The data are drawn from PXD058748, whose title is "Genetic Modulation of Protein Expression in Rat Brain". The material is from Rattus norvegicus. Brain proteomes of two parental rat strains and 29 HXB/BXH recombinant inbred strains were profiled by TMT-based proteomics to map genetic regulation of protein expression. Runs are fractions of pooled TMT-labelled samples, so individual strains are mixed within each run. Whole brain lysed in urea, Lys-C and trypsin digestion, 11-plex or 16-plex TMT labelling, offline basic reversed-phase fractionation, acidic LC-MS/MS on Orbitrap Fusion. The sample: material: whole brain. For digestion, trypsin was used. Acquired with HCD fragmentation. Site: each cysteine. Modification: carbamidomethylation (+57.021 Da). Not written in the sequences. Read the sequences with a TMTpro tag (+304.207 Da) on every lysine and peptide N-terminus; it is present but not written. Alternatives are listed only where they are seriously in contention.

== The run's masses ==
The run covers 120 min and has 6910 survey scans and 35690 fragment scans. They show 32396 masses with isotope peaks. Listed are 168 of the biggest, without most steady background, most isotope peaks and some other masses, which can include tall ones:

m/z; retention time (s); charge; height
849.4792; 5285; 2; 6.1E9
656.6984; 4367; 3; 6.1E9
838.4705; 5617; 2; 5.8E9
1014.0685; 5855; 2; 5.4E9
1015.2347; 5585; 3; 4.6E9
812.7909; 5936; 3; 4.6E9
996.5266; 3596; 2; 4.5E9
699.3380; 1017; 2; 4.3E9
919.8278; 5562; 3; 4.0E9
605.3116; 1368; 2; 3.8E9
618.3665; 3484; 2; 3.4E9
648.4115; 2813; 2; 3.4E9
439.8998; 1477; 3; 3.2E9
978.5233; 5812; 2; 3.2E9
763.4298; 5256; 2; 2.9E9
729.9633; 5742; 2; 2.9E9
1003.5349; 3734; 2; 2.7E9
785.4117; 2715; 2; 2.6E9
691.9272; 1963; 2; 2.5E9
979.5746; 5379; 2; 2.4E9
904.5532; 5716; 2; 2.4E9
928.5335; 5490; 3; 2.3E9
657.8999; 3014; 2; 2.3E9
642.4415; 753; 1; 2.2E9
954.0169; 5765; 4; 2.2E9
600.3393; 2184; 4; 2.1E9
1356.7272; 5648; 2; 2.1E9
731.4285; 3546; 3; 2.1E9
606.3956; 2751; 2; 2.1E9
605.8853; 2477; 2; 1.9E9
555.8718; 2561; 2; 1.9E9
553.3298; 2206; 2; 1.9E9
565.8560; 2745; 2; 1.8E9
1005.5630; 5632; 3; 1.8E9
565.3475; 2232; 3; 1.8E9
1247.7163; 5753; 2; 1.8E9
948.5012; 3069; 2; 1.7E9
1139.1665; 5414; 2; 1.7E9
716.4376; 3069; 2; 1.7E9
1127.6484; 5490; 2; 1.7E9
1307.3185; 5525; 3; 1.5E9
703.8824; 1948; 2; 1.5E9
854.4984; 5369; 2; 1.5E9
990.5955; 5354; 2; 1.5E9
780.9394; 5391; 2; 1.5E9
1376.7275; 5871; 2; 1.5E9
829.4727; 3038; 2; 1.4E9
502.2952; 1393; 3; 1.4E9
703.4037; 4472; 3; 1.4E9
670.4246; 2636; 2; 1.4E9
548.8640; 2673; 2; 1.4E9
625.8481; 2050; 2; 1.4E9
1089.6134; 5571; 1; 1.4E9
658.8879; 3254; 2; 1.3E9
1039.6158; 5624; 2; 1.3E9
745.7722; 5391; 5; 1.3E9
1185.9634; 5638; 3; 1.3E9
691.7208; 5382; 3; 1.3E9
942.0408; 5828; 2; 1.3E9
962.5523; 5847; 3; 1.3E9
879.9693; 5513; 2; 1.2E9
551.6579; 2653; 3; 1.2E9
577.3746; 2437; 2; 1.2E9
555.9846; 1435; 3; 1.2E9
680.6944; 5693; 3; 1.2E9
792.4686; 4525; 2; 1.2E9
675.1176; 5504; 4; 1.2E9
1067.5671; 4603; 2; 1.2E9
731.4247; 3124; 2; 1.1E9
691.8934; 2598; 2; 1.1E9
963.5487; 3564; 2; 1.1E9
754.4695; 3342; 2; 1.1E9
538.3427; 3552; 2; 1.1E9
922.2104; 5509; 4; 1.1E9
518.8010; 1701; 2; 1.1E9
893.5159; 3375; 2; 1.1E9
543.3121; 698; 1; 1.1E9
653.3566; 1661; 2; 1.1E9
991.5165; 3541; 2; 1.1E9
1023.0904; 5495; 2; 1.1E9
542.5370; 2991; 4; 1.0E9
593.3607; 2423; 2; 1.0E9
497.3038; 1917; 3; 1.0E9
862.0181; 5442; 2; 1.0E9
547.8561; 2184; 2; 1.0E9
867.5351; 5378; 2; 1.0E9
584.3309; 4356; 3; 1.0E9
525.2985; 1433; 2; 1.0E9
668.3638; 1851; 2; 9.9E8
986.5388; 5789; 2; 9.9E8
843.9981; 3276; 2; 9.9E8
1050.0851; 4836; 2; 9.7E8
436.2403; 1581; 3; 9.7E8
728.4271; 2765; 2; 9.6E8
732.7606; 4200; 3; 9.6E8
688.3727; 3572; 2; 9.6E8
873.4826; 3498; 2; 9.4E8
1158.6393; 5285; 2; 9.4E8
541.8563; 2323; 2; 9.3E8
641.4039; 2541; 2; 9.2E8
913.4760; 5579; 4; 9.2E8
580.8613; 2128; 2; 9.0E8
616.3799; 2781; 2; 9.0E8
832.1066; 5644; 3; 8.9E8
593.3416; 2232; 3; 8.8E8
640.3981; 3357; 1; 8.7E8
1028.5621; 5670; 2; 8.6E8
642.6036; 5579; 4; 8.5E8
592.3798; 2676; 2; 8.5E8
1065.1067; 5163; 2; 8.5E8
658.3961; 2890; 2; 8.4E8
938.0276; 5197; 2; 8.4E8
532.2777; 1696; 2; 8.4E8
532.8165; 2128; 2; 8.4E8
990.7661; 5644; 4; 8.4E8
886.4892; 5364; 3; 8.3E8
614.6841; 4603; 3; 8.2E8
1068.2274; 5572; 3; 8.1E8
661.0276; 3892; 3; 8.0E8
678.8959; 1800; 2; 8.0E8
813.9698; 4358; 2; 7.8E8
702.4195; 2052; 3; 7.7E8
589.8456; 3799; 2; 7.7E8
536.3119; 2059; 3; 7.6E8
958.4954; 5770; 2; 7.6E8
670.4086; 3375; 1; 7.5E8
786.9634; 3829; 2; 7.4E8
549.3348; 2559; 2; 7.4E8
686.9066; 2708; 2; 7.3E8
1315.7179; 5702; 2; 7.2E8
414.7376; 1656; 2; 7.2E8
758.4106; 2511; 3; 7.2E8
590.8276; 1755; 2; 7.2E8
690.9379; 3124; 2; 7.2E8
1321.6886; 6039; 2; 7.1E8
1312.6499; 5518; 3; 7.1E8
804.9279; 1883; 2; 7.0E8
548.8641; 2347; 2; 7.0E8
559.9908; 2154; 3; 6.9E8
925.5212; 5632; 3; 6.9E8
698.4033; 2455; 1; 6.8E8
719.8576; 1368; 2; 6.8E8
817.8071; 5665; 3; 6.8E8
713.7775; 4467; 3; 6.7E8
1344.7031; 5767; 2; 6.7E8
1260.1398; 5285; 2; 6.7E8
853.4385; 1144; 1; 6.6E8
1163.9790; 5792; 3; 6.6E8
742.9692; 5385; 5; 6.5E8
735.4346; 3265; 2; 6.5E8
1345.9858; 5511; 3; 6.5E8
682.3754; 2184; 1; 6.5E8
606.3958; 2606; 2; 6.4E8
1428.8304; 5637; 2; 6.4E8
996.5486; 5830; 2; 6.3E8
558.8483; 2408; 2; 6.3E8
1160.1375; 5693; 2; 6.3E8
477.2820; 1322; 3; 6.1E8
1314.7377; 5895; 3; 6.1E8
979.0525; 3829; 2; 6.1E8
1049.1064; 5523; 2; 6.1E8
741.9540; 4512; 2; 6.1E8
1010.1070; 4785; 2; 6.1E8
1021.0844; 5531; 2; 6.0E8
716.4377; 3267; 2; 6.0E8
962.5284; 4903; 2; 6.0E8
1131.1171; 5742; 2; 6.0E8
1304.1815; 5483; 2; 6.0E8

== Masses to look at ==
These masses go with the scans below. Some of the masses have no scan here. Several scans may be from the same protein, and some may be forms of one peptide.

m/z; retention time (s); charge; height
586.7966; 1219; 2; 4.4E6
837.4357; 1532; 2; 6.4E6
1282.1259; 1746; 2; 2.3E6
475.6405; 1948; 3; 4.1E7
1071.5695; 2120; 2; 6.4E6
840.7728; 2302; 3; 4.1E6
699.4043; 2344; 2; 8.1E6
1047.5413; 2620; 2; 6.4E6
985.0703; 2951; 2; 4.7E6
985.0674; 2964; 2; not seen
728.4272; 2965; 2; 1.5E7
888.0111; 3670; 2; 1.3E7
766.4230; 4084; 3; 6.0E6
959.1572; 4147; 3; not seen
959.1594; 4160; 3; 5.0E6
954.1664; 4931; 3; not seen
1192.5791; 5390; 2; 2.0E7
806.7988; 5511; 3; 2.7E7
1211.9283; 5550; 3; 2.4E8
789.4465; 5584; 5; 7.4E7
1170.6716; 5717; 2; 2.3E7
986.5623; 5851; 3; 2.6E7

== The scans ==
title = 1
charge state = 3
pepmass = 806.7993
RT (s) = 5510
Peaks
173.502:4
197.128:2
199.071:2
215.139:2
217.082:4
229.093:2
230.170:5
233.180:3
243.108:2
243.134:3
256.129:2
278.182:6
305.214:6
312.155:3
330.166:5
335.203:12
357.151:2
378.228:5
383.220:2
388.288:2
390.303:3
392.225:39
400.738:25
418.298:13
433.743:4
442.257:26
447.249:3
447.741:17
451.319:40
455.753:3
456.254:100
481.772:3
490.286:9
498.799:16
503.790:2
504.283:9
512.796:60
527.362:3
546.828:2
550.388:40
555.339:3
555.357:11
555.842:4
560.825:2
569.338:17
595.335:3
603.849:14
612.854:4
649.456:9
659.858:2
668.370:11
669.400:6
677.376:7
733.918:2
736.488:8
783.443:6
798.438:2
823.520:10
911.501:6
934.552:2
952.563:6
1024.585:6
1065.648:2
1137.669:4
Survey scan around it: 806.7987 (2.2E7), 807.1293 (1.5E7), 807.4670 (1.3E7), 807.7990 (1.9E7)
Sequence: LHNNQLISELESSVVK, 0.99
Marked peaks:
199.071	internal-SE-H2O
215.139	internal-EL-CO
217.082	internal-SE
229.093	internal-NN
243.108	internal-NQ
243.134	internal-EL
278.182	b(2)^2+
305.214	cleaved tag
312.155	internal-ISE-H2O
330.166	internal-ISE
335.203	b(3)^2+
357.151	internal-NNQ
383.220	b(4)-H2O^2+
390.303	a(1)
392.225	b(4)^2+
418.298	b(1)
447.249	b(5)-H2O^2+
447.741	b(5)-NH3^2+
451.319	y(1)
456.254	b(5)^2+
503.790	b(6)-H2O^2+
504.283	b(6)-NH3^2+
512.796	b(6)^2+
527.362	a(2)
550.388	y(2)
555.357	b(2)
560.825	b(7)-NH3^2+
569.338	b(7)^2+
603.849	b(8)-H2O^2+
612.854	b(8)^2+
649.456	y(3)
668.370	b(9)-H2O^2+
669.400	b(3)
677.376	b(9)^2+
733.918	b(10)^2+
736.488	y(4)
783.443	b(4)
798.438	b(11)^2+
823.520	y(5)
911.501	b(5)
934.552	y(6)-H2O
952.563	y(6)
1024.585	b(6)
1065.648	y(7)
1137.669	b(7)

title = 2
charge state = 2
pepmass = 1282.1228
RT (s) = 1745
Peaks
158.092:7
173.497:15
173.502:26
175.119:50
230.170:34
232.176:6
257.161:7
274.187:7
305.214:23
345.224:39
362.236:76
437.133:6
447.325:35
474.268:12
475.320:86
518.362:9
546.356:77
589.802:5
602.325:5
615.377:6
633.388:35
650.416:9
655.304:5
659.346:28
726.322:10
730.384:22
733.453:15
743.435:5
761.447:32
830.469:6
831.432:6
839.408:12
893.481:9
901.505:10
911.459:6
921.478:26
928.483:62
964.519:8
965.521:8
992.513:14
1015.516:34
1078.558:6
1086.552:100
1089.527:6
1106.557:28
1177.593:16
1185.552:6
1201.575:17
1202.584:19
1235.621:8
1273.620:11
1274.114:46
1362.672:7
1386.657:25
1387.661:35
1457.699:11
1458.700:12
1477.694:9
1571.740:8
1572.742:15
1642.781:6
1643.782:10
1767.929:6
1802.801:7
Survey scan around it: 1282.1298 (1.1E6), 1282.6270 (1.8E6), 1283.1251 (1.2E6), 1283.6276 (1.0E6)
Sequence: GLASQCANAGQDASPTAGQEAVR, 0.99
Marked peaks:
158.092	y(1)-NH3
175.119	y(1)
257.161	y(2)-NH3
274.187	y(2)
305.214	cleaved tag
345.224	y(3)
362.236	b(1)
447.325	a(2)
474.268	y(4)
475.320	b(2)
518.362	a(3)
546.356	b(3)
602.325	y(5)
615.377	b(4)-H2O
633.388	b(4)
659.346	y(6)
730.384	y(7)
733.453	a(5)
743.435	b(5)-H2O
761.447	b(5)
831.432	y(8)
893.481	a(6)
911.459	y(9)-NH3
921.478	b(6)
928.483	y(9)
964.519	a(7)
965.521	a(7) isotope
992.513	b(7)
1015.516	y(10)
1078.558	a(8)
1086.552	y(11)
1089.527	b(8)-NH3
1106.557	b(8)
1177.593	b(9)
1201.575	y(12)
1202.584	y(12) isotope
1273.620	precursor-NH3^2+
1362.672	b(11)
1386.657	y(14)
1387.661	y(14) isotope
1457.699	y(15)
1458.700	y(15) isotope
1477.694	b(12)
1571.740	y(16)
1572.742	y(16) isotope
1642.781	y(17)
1643.782	y(17) isotope
1802.801	y(18)

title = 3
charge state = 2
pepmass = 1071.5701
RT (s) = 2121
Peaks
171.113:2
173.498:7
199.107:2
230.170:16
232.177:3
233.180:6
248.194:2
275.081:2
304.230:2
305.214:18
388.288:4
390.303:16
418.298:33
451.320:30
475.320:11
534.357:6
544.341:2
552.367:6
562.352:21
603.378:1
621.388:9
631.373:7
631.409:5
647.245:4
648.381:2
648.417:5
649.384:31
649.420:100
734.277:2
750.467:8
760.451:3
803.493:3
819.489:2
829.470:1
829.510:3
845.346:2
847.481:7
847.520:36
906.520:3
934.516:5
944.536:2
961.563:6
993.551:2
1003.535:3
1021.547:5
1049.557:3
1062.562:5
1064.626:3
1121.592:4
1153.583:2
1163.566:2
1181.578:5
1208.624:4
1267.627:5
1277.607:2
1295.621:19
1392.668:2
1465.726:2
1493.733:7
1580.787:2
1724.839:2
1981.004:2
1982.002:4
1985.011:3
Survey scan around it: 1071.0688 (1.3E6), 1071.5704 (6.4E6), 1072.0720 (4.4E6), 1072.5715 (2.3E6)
Sequence: LGSSPTSSCNPTPTK, 0.99
Marked peaks:
171.113	internal-PT-CO
199.107	internal-PT
275.081	internal-CN
305.214	cleaved tag
390.303	a(1)
418.298	b(1)
451.320	y(1)
475.320	b(2)
534.357	a(3)
544.341	b(3)-H2O
552.367	y(2)
562.352	b(3)
621.388	a(4)
631.373	b(4)-H2O
631.409	y(3)-H2O
647.245	internal-PTSSCN
649.384	b(4)
649.420	y(3)
750.467	y(4)
819.489	a(6)
829.470	b(6)-H2O
829.510	y(5)-H2O
847.481	b(6)
847.520	y(5)
906.520	a(7)
934.516	b(7)
944.536	y(6)-NH3
961.563	y(6)
993.551	a(8)
1003.535	b(8)-H2O
1021.547	b(8)
1062.562	precursor-H2O^2+
1121.592	y(7)
1153.583	a(9)
1163.566	b(9)-H2O
1181.578	b(9)
1208.624	y(8)
1267.627	a(10)
1277.607	b(10)-H2O
1295.621	b(10)
1392.668	b(11)
1465.726	a(12)
1493.733	b(12)
1580.787	y(12)
1724.839	y(14)

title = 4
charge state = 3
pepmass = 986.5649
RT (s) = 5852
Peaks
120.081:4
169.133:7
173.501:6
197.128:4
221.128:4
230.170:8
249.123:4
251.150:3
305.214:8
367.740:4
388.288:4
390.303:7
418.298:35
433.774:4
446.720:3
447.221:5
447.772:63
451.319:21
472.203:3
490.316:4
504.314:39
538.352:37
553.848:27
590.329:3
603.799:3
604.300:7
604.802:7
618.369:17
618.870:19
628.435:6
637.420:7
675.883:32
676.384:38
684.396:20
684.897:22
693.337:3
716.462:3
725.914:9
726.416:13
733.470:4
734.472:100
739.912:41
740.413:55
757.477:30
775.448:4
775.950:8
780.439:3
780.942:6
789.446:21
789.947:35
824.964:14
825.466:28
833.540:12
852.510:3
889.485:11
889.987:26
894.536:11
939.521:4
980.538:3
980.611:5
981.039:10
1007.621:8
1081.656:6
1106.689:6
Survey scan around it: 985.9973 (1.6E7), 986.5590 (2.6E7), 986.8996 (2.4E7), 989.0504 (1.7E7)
Sequence: LPLEHLVEDQVAEVTFVPVSK, 0.99
Marked peaks:
120.081	immonium F
169.133	internal-VP-CO
197.128	internal-VP
221.128	internal-TF-CO
249.123	internal-TF
251.150	internal-HL
305.214	cleaved tag
367.740	y(4)^2+
390.303	a(1)
418.298	b(1)
447.772	b(5)^2+
451.319	y(1)
472.203	internal-VEDQ
504.314	b(6)^2+
538.352	y(2)
553.848	b(7)^2+
590.329	internal-PLEHL
618.369	b(8)^2+
618.870	b(8)^2+ isotope
628.435	b(3)
637.420	y(3)
675.883	b(9)^2+
676.384	b(9)^2+ isotope
716.462	y(4)-H2O
734.472	y(4)
739.912	b(10)^2+
740.413	b(10)^2+ isotope
757.477	b(4)
780.439	b(11)-H2O^2+
789.446	b(11)^2+
789.947	b(11)^2+ isotope
824.964	b(12)^2+
833.540	y(5)
889.485	b(13)^2+
894.536	b(5)
980.538	b(15)-H2O^2+
980.611	y(6)
981.039	b(15)-NH3^2+
1007.621	b(6)
1081.656	y(7)
1106.689	b(7)

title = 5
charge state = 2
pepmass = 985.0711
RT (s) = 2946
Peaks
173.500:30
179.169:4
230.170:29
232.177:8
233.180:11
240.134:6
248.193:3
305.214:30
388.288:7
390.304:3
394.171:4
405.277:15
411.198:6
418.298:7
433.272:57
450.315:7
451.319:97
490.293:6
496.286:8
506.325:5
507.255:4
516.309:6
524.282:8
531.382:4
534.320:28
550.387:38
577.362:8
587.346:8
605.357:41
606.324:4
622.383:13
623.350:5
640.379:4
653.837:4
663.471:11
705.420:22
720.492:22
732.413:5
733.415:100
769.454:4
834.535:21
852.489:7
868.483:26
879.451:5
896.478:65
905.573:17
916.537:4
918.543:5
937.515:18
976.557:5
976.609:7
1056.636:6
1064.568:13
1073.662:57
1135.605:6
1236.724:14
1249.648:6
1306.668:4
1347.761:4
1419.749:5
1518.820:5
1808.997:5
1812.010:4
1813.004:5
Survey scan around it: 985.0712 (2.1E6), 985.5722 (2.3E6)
Sequence: QTAQYPAANGLVK, 0.99
Marked peaks:
240.134	internal-PAA
305.214	cleaved tag
405.277	a(1)
411.198	internal-PAANG
433.272	b(1)
451.319	y(1)
506.325	a(2)
516.309	b(2)-H2O
524.282	internal-PAANGL
534.320	b(2)
550.387	y(2)
577.362	a(3)
587.346	b(3)-H2O
605.357	b(3)
663.471	y(3)
705.420	a(4)
720.492	y(4)
733.415	b(4)
834.535	y(5)
868.483	a(5)
879.451	b(5)-NH3
896.478	b(5)
905.573	y(6)
976.557	precursor-NH3^2+
976.609	y(7)
1056.636	y(8)-NH3
1064.568	b(7)
1073.662	y(8)
1135.605	b(8)
1236.724	y(9)
1249.648	b(9)
1306.668	b(10)
1347.761	y(10)-NH3
1419.749	b(11)
1518.820	b(12)

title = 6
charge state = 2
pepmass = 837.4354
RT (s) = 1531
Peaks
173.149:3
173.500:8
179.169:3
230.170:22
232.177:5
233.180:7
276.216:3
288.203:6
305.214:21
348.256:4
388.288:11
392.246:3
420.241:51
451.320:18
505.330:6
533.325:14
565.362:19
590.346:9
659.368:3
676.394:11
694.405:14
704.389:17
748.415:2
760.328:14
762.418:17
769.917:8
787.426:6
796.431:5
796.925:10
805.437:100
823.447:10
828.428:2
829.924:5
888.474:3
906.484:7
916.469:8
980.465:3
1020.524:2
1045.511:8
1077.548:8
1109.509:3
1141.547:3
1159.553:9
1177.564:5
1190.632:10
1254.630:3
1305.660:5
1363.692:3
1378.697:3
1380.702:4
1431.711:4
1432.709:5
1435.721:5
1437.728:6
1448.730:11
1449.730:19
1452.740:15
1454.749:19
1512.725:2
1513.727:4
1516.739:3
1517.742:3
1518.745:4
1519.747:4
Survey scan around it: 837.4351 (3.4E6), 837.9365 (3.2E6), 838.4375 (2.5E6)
Sequence: DLGNM[Oxidation]EENK, 0.99
Marked peaks:
305.214	cleaved tag
392.246	a(1)
420.241	b(1)
451.320	y(1)
505.330	a(2)
533.325	b(2)
565.362	y(2)
590.346	b(3)
676.394	y(3)-H2O
694.405	y(3)
704.389	b(4)
787.426	b(5)-CH4SO
805.437	y(4)-H2O
823.447	y(4)
828.428	precursor-H2O^2+
906.484	y(5)-CH4SO
916.469	b(6)-CH4SO
980.465	b(6)
1020.524	y(6)-CH4SO
1045.511	b(7)-CH4SO
1077.548	y(7)-CH4SO
1109.509	b(7)
1141.547	y(7)
1159.553	b(8)-CH4SO
1190.632	y(8)-CH4SO
1254.630	y(8)

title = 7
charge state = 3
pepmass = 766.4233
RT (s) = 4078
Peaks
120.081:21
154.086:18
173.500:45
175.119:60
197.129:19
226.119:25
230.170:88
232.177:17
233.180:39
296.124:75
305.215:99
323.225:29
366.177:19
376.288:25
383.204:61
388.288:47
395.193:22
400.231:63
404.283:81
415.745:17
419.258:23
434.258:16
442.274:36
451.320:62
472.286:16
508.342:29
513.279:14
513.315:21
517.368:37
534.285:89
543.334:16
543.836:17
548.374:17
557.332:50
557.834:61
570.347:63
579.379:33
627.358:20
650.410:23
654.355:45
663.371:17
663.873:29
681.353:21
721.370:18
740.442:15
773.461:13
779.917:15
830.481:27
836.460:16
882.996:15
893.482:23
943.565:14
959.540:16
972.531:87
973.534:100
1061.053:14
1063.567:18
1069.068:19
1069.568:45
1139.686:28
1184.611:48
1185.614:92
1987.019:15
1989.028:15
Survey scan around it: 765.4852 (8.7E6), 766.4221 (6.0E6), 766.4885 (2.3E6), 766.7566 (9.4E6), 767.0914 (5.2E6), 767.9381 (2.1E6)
Sequence: NDFKPDTMINLPQR, 0.99
Marked peaks:
120.081	immonium F
175.119	y(1)
305.215	cleaved tag
383.204	y(3)-NH3
400.231	y(3)
419.258	b(1)
513.315	y(4)
534.285	b(2)
557.332	b(4)^2+
557.834	b(4)^2+ isotope
627.358	y(5)
663.371	b(6)^2+
681.353	b(3)
740.442	y(6)
972.531	y(8)
973.534	y(8) isotope
1184.611	y(10)

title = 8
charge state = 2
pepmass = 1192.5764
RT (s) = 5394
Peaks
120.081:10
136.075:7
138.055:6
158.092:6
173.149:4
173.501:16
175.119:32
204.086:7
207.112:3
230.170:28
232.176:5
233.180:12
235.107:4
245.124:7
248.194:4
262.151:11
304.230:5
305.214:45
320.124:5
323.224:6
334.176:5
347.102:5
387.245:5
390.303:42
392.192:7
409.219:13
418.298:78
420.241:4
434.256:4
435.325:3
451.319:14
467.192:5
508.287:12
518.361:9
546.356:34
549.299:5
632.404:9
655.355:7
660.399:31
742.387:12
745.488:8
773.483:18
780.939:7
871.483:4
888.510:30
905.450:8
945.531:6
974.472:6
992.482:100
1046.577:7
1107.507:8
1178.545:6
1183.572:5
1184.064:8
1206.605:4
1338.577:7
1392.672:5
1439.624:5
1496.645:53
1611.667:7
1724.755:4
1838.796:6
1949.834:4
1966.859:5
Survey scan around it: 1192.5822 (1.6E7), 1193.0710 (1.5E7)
Sequence: LQNLDGTCADSYSFVFSR, 0.99
Marked peaks:
120.081	immonium F
136.075	immonium Y
158.092	y(1)-NH3
175.119	y(1)
207.112	internal-SF-CO
235.107	internal-SF
245.124	y(2)-NH3
262.151	y(2)
305.214	cleaved tag
334.176	internal-SFV
347.102	internal-CAD
390.303	a(1)
392.192	y(3)-NH3
409.219	y(3)
418.298	b(1)
508.287	y(4)
518.361	a(2)
546.356	b(2)
632.404	a(3)
655.355	y(5)
660.399	b(3)
742.387	y(6)
745.488	a(4)
773.483	b(4)
871.483	b(5)-NH3
888.510	b(5)
905.450	y(7)
945.531	b(6)
974.472	y(8)-H2O
992.482	y(8)
1046.577	b(7)
1107.507	y(9)
1178.545	y(10)
1183.572	precursor-H2O^2+
1184.064	precursor-NH3^2+
1206.605	b(8)
1338.577	y(11)
1392.672	b(10)
1439.624	y(12)
1496.645	y(13)
1611.667	y(14)
1724.755	y(15)
1838.796	y(16)
1949.834	y(17)-NH3
1966.859	y(17)

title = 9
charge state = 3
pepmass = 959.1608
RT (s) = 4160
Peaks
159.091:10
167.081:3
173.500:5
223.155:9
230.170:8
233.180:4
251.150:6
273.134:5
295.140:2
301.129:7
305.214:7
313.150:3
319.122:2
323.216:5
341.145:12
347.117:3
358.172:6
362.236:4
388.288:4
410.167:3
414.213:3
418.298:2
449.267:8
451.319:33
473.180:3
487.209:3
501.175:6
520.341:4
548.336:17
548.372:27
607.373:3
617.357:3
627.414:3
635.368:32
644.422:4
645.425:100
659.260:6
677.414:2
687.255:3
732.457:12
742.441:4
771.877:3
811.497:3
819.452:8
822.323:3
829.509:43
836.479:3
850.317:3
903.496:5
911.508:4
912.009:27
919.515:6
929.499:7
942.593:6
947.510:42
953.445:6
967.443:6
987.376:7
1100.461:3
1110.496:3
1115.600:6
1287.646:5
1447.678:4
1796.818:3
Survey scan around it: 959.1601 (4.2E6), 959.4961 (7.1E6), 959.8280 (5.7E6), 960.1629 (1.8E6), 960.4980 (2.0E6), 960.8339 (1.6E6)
Sequence: GSVSPSQPAGDCWYHIPSPPK, 0.99
Marked peaks:
159.091	immonium W
223.155	internal-HI-CO
251.150	internal-HI
273.134	internal-YH-CO
295.140	internal-PSQ-H2O
301.129	internal-YH
305.214	cleaved tag
313.150	internal-PSQ
319.122	internal-CW-CO
323.216	y(3)^2+
341.145	internal-PAGD
347.117	internal-CW
362.236	b(1)
414.213	internal-YHI
449.267	b(2)
451.319	y(1)
487.209	internal-WYH
501.175	internal-PAGDC
520.341	a(3)
548.336	b(3)
548.372	y(2)
607.373	a(4)
617.357	b(4)-H2O
627.414	y(3)-H2O
635.368	b(4)
645.425	y(3)
687.255	internal-PAGDCW
732.457	y(4)
811.497	y(5)-H2O
819.452	b(6)
829.509	y(5)
919.515	a(7)
929.499	b(7)-H2O
942.593	y(6)
947.510	b(7)
967.443	b(15)^2+
1115.600	b(9)
1287.646	b(11)
1447.678	b(12)
1796.818	b(14)

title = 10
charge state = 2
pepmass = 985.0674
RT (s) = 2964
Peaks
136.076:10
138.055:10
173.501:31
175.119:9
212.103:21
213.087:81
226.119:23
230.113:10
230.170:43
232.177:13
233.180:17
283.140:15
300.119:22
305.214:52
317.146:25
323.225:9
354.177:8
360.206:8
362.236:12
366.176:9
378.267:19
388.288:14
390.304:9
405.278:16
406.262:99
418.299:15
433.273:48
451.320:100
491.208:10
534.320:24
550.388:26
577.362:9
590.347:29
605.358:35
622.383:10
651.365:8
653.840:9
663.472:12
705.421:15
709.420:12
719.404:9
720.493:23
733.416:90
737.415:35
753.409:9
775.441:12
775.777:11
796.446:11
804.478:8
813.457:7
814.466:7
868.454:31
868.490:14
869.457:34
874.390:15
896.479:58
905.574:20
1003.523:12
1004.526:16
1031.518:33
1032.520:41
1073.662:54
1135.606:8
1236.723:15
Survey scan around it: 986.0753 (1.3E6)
Same precursor as scan 5 and at about the same time. Shared peaks include scan 5's b(8), y(1), y(2), y(3), y(4), y(6), y(8) and y(9).
Sequence: QTAQYPAANGLVK, 0.99
Marked peaks:
136.076	immonium Y
305.214	cleaved tag
354.177	internal-PAAN
405.278	a(1)
433.273	b(1)
451.320	y(1)
534.320	b(2)
550.388	y(2)
577.362	a(3)
605.358	b(3)
663.472	y(3)
705.421	a(4)
720.493	y(4)
733.416	b(4)
868.490	a(5)
896.479	b(5)
905.574	y(6)
1073.662	y(8)
1135.606	b(8)
1236.723	y(9)

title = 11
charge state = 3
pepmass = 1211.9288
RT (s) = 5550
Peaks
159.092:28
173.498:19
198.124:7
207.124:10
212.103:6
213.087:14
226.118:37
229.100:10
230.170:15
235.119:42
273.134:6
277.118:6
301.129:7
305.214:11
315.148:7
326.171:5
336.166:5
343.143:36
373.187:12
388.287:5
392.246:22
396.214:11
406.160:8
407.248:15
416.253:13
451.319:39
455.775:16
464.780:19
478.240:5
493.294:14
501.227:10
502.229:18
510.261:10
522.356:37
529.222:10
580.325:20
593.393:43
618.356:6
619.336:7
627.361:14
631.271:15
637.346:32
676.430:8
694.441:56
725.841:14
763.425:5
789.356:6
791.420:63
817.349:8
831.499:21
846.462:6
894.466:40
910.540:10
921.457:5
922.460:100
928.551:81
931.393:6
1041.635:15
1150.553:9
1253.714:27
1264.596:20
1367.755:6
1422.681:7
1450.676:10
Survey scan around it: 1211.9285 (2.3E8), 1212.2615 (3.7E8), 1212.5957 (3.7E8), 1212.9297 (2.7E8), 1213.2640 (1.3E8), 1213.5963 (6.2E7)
Sequence: STSGPGMPMNWPQFEEWNPDLPHTAAK, 0.99
Marked peaks:
159.092	immonium W
198.124	internal-PQ-CO
207.124	internal-PH-CO
212.103	internal-NP
213.087	internal-PD
226.118	internal-PQ
229.100	internal-MP
235.119	internal-PH
273.134	internal-NW-CO
277.118	internal-FE
301.129	internal-NW
305.214	cleaved tag
326.171	internal-PDL
336.166	internal-PHT
343.143	internal-PMN
373.187	internal-PQF
392.246	b(1)
406.160	internal-FEE
407.248	y(5)-H2O^2+
416.253	y(5)^2+
451.319	y(1)
455.775	y(6)-H2O^2+
464.780	y(6)^2+
478.240	internal-PHTAA
493.294	b(2)
502.229	internal-PQFE
522.356	y(2)
529.222	internal-PMNW
580.325	b(3)
593.393	y(3)
618.356	y(9)-H2O^2+
619.336	b(4)-H2O
627.361	y(9)^2+
631.271	internal-PQFEE
637.346	b(4)
676.430	y(4)-H2O
694.441	y(4)
763.425	a(6)
791.420	b(6)
817.349	internal-PQFEEW
831.499	y(5)
894.466	a(7)
910.540	y(6)-H2O
922.460	b(7)
928.551	y(6)
1041.635	y(7)
1150.553	b(9)
1253.714	y(9)
1264.596	b(10)
1367.755	y(10)
1422.681	a(11)
1450.676	b(11)

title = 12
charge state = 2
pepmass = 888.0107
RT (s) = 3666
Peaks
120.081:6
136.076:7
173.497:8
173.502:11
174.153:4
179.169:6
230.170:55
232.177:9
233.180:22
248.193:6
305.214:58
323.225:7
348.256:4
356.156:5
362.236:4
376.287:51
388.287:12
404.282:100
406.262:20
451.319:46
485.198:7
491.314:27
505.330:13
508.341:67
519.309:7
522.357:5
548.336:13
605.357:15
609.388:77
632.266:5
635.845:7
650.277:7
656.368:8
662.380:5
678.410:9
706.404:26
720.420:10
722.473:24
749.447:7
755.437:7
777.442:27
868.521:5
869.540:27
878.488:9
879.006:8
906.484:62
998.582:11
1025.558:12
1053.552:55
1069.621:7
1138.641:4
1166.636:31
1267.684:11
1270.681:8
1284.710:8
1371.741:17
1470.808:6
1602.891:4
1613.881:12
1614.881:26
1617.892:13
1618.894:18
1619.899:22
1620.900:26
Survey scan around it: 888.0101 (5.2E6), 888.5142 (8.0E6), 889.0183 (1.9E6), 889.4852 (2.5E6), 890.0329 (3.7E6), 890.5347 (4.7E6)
Sequence: VSGGTAEFITGK, 0.99
Marked peaks:
120.081	immonium F
305.214	cleaved tag
376.287	a(1)
404.282	b(1)
451.319	y(1)
491.314	b(2)
508.341	y(2)
548.336	b(3)
605.357	b(4)
609.388	y(3)
678.410	a(5)
706.404	b(5)
722.473	y(4)
749.447	a(6)
777.442	b(6)
869.540	y(5)
878.488	a(7)
879.006	precursor-H2O^2+
906.484	b(7)
998.582	y(6)
1025.558	a(8)
1053.552	b(8)
1069.621	y(7)
1138.641	a(9)
1166.636	b(9)
1267.684	b(10)
1284.710	y(10)
1371.741	y(11)

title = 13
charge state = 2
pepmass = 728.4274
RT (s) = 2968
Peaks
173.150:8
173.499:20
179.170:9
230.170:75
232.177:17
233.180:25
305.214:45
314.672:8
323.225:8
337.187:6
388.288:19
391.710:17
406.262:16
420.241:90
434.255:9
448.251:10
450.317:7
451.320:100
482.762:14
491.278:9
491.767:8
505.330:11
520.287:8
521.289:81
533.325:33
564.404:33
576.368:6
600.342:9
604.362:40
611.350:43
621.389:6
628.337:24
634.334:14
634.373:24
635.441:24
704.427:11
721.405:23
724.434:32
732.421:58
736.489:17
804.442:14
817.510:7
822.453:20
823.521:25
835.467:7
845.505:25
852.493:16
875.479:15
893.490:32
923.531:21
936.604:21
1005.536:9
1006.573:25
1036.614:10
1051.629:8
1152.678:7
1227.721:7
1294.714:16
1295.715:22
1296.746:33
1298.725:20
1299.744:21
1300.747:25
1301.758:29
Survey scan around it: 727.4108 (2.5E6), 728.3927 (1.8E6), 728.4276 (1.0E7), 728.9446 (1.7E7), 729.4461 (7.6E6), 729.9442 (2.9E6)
Sequence: DIAQLCK, 0.99
Marked peaks:
305.214	cleaved tag
420.241	b(1)
451.320	y(1)
505.330	a(2)
533.325	b(2)
576.368	a(3)
604.362	b(3)
611.350	y(2)
704.427	a(4)
724.434	y(3)
732.421	b(4)
817.510	a(5)
835.467	y(4)-NH3
845.505	b(5)
852.493	y(4)
923.531	y(5)
1005.536	b(6)
1036.614	y(6)
Probable co-eluting peptide: TDISTALK (2+), giving b(2) 521.289, y(2) 564.404, b(3) 634.373, y(3) 635.441, b(4) 721.405, y(4) 736.489, b(5) 822.453, y(5) 823.521, b(6) 893.490, y(6) 936.604, b(7) 1006.573, y(7) 1051.629

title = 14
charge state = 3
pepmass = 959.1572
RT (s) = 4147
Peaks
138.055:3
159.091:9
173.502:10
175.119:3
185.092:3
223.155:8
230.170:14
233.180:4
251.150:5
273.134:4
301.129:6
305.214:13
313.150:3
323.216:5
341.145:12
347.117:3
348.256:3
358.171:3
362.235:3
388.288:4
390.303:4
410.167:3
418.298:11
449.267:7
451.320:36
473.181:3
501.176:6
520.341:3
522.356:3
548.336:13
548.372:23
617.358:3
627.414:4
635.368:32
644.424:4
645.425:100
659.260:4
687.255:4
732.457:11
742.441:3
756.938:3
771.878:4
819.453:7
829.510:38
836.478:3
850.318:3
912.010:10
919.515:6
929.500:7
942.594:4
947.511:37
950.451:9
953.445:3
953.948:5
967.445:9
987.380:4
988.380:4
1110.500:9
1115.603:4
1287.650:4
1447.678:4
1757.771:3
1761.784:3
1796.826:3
Same precursor as scan 9 and at about the same time. Shared peaks include that scan's b(15)^2+, y(1), y(2), y(3), y(3)^2+, y(4), y(5) and y(6).
Sequence: GSVSPSQPAGDCWYHIPSPPK, 0.99
Marked peaks:
159.091	immonium W
185.092	internal-SP
223.155	internal-HI-CO
251.150	internal-HI
273.134	internal-YH-CO
301.129	internal-YH
305.214	cleaved tag
313.150	internal-PSQ
323.216	y(3)^2+
341.145	internal-PAGD
347.117	internal-CW
362.235	b(1)
449.267	b(2)
451.320	y(1)
501.176	internal-PAGDC
520.341	a(3)
548.336	b(3)
548.372	y(2)
617.358	b(4)-H2O
627.414	y(3)-H2O
635.368	b(4)
645.425	y(3)
687.255	internal-PAGDCW
732.457	y(4)
819.453	b(6)
829.510	y(5)
919.515	a(7)
929.500	b(7)-H2O
942.594	y(6)
947.511	b(7)
967.445	b(15)^2+
1115.603	b(9)
1287.650	b(11)
1447.678	b(12)
1796.826	b(14)

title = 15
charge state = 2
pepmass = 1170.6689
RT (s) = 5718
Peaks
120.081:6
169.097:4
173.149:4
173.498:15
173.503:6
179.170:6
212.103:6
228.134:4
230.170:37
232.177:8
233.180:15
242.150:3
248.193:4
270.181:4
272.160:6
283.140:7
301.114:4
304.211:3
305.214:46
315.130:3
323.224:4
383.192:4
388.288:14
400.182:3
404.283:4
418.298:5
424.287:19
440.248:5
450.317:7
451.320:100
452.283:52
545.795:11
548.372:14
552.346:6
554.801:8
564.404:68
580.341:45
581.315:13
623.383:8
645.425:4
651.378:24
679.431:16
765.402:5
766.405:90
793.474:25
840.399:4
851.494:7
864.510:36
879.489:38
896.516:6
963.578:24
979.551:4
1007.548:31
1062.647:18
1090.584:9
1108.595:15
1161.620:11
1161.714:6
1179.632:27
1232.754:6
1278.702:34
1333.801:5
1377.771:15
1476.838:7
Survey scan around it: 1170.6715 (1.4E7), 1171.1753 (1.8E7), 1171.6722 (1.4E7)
Sequence: FQADLQTAVVVANDIK, 0.99
Marked peaks:
120.081	immonium F
242.150	internal-LQ
270.181	internal-AVV
272.160	internal-TAV
301.114	internal-AND
305.214	cleaved tag
315.130	internal-QAD
400.182	internal-VAND
424.287	a(1)
451.320	y(1)
452.283	b(1)
552.346	a(2)
564.404	y(2)
580.341	b(2)
623.383	a(3)
651.378	b(3)
679.431	y(3)
766.405	b(4)
793.474	y(4)
851.494	a(5)
864.510	y(5)
879.489	b(5)
963.578	y(6)
979.551	a(6)
1007.548	b(6)
1062.647	y(7)
1090.584	b(7)-H2O
1108.595	b(7)
1161.620	b(8)-H2O
1161.714	y(8)
1179.632	b(8)
1232.754	y(9)
1278.702	b(9)
1333.801	y(10)
1377.771	b(10)
1476.838	b(11)

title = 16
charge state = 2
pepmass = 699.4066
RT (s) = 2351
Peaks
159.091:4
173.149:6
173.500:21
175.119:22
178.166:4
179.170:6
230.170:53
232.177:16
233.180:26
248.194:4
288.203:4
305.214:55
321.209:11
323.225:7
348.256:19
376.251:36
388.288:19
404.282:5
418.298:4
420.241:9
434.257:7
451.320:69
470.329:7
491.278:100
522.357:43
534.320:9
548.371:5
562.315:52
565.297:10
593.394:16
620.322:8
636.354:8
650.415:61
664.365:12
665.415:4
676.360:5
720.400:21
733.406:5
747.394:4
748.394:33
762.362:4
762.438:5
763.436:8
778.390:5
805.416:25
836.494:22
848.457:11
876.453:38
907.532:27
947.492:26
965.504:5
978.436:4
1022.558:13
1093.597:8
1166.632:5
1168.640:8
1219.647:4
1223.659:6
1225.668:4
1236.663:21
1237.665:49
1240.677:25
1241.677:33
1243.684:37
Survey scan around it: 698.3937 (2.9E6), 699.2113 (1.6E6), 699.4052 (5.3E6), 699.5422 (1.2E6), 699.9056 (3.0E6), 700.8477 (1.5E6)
Sequence: DAELVDK, 0.50; or AAPCTAAK, 0.05
Different peptides fit this precursor.
Marked peaks for the first candidate:
305.214	cleaved tag
420.241	b(1)
451.320	y(1)
491.278	b(2)
620.322	b(3)
665.415	y(3)
733.406	b(4)
947.492	b(6)

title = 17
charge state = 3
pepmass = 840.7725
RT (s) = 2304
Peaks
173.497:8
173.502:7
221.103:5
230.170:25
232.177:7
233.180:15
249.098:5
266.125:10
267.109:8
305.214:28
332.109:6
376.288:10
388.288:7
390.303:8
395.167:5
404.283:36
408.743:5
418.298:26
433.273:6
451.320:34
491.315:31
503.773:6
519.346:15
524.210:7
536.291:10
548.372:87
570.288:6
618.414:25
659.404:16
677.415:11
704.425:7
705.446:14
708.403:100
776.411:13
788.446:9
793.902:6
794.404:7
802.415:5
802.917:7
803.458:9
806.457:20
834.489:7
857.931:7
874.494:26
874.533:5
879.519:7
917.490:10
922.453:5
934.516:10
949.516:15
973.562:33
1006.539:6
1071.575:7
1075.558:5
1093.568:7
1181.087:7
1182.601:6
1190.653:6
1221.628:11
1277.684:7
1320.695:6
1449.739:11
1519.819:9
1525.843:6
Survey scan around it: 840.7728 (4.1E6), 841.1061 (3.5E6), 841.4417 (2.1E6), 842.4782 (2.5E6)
Sequence: LTVSEDGSQVEHQEEPK, 0.99
Marked peaks:
249.098	internal-EH-H2O
266.125	internal-HQ
267.109	internal-EH
305.214	cleaved tag
332.109	internal-SED
390.303	a(1)
395.167	internal-EHQ
418.298	b(1)
451.320	y(1)
519.346	b(2)
524.210	internal-EHQE
536.291	y(6)^2+
548.372	y(2)
618.414	b(3)
659.404	y(3)-H2O
677.415	y(3)
705.446	b(4)
788.446	y(4)-H2O
793.902	b(12)^2+
794.404	b(12)^2+ isotope
806.457	y(4)
834.489	b(5)
857.931	b(13)^2+
917.490	y(5)-NH3
922.453	b(14)^2+
934.516	y(5)
949.516	b(6)
1006.539	b(7)
1071.575	y(6)
1075.558	b(8)-H2O
1093.568	b(8)
1182.601	y(7)-H2O
1221.628	b(9)
1320.695	b(10)
1449.739	b(11)

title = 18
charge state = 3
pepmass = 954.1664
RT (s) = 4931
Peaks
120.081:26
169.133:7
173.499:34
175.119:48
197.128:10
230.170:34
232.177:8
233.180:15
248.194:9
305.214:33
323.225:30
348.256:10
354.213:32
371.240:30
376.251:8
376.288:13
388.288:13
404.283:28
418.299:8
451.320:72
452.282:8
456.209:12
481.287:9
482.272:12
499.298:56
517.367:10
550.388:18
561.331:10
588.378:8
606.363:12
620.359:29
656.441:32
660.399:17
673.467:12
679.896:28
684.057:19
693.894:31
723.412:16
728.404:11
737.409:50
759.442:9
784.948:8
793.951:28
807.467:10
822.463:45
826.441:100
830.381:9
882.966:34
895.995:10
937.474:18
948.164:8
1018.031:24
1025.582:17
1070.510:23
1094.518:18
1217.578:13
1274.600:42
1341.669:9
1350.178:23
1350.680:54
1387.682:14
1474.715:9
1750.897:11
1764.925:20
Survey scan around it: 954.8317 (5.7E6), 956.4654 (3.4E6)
Sequence: VLRPPGGGSNFSLGFDEPTEQPVR, 0.99
Marked peaks:
120.081	immonium F
169.133	internal-PV-CO
175.119	y(1)
197.128	internal-PV
305.214	cleaved tag
354.213	y(3)-NH3
371.240	y(3)
376.288	a(1)
404.283	b(1)
456.209	internal-PTEQ
481.287	y(4)-H2O
482.272	y(4)-NH3
499.298	y(4)
517.367	b(2)
620.359	b(10)^2+
656.441	b(3)-NH3
673.467	b(3)
693.894	b(11)^2+
728.404	b(12)-H2O^2+
737.409	b(12)^2+
784.948	b(13)-H2O^2+
793.951	b(13)^2+
822.463	b(14)^2+
826.441	y(7)
895.995	b(15)^2+
937.474	y(8)-H2O
948.164	precursor-H2O^3+
1018.031	b(17)^2+
1070.510	y(9)
1094.518	y(21)^2+
1217.578	y(10)
1274.600	y(11)
1387.682	y(12)
1474.715	y(13)

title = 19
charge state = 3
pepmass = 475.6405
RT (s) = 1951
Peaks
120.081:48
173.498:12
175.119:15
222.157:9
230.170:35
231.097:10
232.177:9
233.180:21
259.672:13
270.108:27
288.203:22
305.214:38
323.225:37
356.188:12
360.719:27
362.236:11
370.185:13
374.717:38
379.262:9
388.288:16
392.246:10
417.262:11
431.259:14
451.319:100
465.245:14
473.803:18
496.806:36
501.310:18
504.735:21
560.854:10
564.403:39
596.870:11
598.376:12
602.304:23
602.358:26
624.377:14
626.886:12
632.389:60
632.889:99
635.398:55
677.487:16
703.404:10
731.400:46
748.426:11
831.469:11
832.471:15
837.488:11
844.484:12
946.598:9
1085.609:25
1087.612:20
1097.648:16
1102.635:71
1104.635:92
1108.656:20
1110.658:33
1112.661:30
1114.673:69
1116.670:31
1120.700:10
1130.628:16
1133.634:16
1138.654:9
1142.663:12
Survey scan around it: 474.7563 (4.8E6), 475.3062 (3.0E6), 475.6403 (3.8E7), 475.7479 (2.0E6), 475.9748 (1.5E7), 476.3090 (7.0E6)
Sequence: GRTELLK, 0.60; or GRTEILK, 0.40
These differ only by I and L, which have the same mass.
Marked peaks for the first candidate:
259.672	b(2)^2+
305.214	cleaved tag
362.236	b(1)
374.717	b(4)^2+
431.259	b(5)^2+
451.319	y(1)
501.310	b(2)-NH3
564.403	y(2)
602.358	b(3)-NH3
677.487	y(3)
731.400	b(4)-NH3
748.426	b(4)
844.484	b(5)-NH3

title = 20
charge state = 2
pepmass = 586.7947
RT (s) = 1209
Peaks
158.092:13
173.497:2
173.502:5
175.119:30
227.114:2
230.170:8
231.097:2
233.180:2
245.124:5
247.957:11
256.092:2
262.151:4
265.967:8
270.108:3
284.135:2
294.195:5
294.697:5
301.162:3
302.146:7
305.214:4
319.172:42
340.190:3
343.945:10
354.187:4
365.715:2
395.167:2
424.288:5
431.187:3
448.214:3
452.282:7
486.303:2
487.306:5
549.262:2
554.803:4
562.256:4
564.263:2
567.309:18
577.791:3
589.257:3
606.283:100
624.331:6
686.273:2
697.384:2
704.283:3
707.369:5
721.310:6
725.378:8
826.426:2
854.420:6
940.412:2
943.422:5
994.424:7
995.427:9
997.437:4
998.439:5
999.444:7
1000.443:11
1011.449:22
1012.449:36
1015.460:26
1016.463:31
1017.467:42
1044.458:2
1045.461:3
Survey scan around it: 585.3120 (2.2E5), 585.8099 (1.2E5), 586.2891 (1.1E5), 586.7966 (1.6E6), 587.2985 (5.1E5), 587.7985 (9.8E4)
Sequence: FDGTEGSR, 0.99
Marked peaks:
158.092	y(1)-NH3
175.119	y(1)
231.097	internal-TE
245.124	y(2)-NH3
262.151	y(2)
301.162	y(3)-H2O
302.146	y(3)-NH3
305.214	cleaved tag
319.172	y(3)
424.288	a(1)
431.187	y(4)-NH3
448.214	y(4)
452.282	b(1)
549.262	y(5)
567.309	b(2)
577.791	precursor-H2O^2+
589.257	y(6)-NH3
606.283	y(6)
624.331	b(3)
697.384	a(4)
704.283	y(7)-NH3
707.369	b(4)-H2O
721.310	y(7)
725.378	b(4)
826.426	a(5)
854.420	b(5)

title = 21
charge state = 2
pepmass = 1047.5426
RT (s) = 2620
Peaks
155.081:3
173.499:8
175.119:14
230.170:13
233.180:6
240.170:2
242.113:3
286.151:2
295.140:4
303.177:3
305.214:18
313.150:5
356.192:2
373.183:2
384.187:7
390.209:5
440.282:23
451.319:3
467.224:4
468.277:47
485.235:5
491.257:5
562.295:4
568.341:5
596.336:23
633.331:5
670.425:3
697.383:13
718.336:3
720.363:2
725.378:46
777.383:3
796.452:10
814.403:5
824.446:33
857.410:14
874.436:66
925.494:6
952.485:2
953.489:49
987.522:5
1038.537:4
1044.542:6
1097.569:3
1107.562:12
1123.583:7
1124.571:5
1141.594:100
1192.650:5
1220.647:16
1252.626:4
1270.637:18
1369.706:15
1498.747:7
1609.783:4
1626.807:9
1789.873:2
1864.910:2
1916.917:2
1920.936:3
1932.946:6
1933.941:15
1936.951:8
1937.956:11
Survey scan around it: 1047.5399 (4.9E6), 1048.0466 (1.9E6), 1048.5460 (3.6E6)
Sequence: YQEVEPGIPGSAATSQR, 0.99
Marked peaks:
155.081	internal-PG
175.119	y(1)
242.113	internal-PGS
286.151	y(2)-NH3
303.177	y(2)
305.214	cleaved tag
313.150	internal-PGSA
373.183	y(3)-NH3
384.187	internal-PGSAA
390.209	y(3)
440.282	a(1)
468.277	b(1)
485.235	internal-PGSAAT
491.257	y(4)
562.295	y(5)
568.341	a(2)
596.336	b(2)
633.331	y(6)
697.383	a(3)
720.363	y(7)
725.378	b(3)
777.383	y(8)
796.452	a(4)
824.446	b(4)
857.410	y(9)-NH3
874.436	y(9)
925.494	a(5)
953.489	b(5)
987.522	y(10)
1038.537	precursor-H2O^2+
1044.542	y(11)
1107.562	b(7)
1123.583	y(12)-H2O
1124.571	y(12)-NH3
1141.594	y(12)
1192.650	a(8)
1220.647	b(8)
1252.626	y(13)-H2O
1270.637	y(13)
1369.706	y(14)
1498.747	y(15)
1609.783	y(16)-NH3
1626.807	y(16)

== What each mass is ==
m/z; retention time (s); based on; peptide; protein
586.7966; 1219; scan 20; FDGTEGSR; Larp1
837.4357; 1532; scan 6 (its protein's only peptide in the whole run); DLGNM[Oxidation]EENK; Alcam (rests on one peptide)
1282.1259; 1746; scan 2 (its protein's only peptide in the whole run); GLASQCANAGQDASPTAGQEAVR; Arhgef33 (rests on one peptide)
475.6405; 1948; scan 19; GRTELLK (I or L uncertain); Mog (or a close relative)
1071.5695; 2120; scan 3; LGSSPTSSCNPTPTK; Specc1
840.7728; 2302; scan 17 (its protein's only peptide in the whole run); LTVSEDGSQVEHQEEPK; Slc7a6os (rests on one peptide)
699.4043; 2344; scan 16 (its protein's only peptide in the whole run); DAELVDK (only a guess); Chd2, if the peptide is right (rests on one peptide)
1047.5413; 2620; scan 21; YQEVEPGIPGSAATSQR; Arvcf
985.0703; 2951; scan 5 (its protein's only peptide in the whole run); QTAQYPAANGLVK; C1qc (rests on one peptide)
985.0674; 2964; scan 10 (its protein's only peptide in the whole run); QTAQYPAANGLVK; C1qc (rests on one peptide)
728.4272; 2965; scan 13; DIAQLCK; Rmdn1
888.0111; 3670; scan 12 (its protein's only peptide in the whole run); VSGGTAEFITGK; Vwa5a (rests on one peptide)
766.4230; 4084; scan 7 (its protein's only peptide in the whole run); NDFKPDTMINLPQR; RIKEN cDNA D430041D05 gene like (A0A8I6GJS5) (rests on one peptide)
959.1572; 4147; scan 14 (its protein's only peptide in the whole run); GSVSPSQPAGDCWYHIPSPPK; Tecpr1 (rests on one peptide)
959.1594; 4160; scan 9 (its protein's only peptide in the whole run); GSVSPSQPAGDCWYHIPSPPK; Tecpr1 (rests on one peptide)
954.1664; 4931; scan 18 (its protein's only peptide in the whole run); VLRPPGGGSNFSLGFDEPTEQPVR; Jpt1 (rests on one peptide)
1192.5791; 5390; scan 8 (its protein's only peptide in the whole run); LQNLDGTCADSYSFVFSR; Rbp4 (rests on one peptide)
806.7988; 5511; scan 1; LHNNQLISELESSVVK; Specc1
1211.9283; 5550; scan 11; STSGPGMPMNWPQFEEWNPDLPHTAAK; Pacsin1
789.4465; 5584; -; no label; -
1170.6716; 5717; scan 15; FQADLQTAVVVANDIK; Specc1
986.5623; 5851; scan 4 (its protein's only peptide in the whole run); LPLEHLVEDQVAEVTFVPVSK; Scly (rests on one peptide)

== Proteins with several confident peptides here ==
- Scans 1, 3 and 15: 3 peptides of Sperm antigen with calponin homology and coiled-coil domains 1 (Specc1, A0A0G2K5D7). These scans cover residues 130-144, 680-695 and 724-739 of its 1058 residues.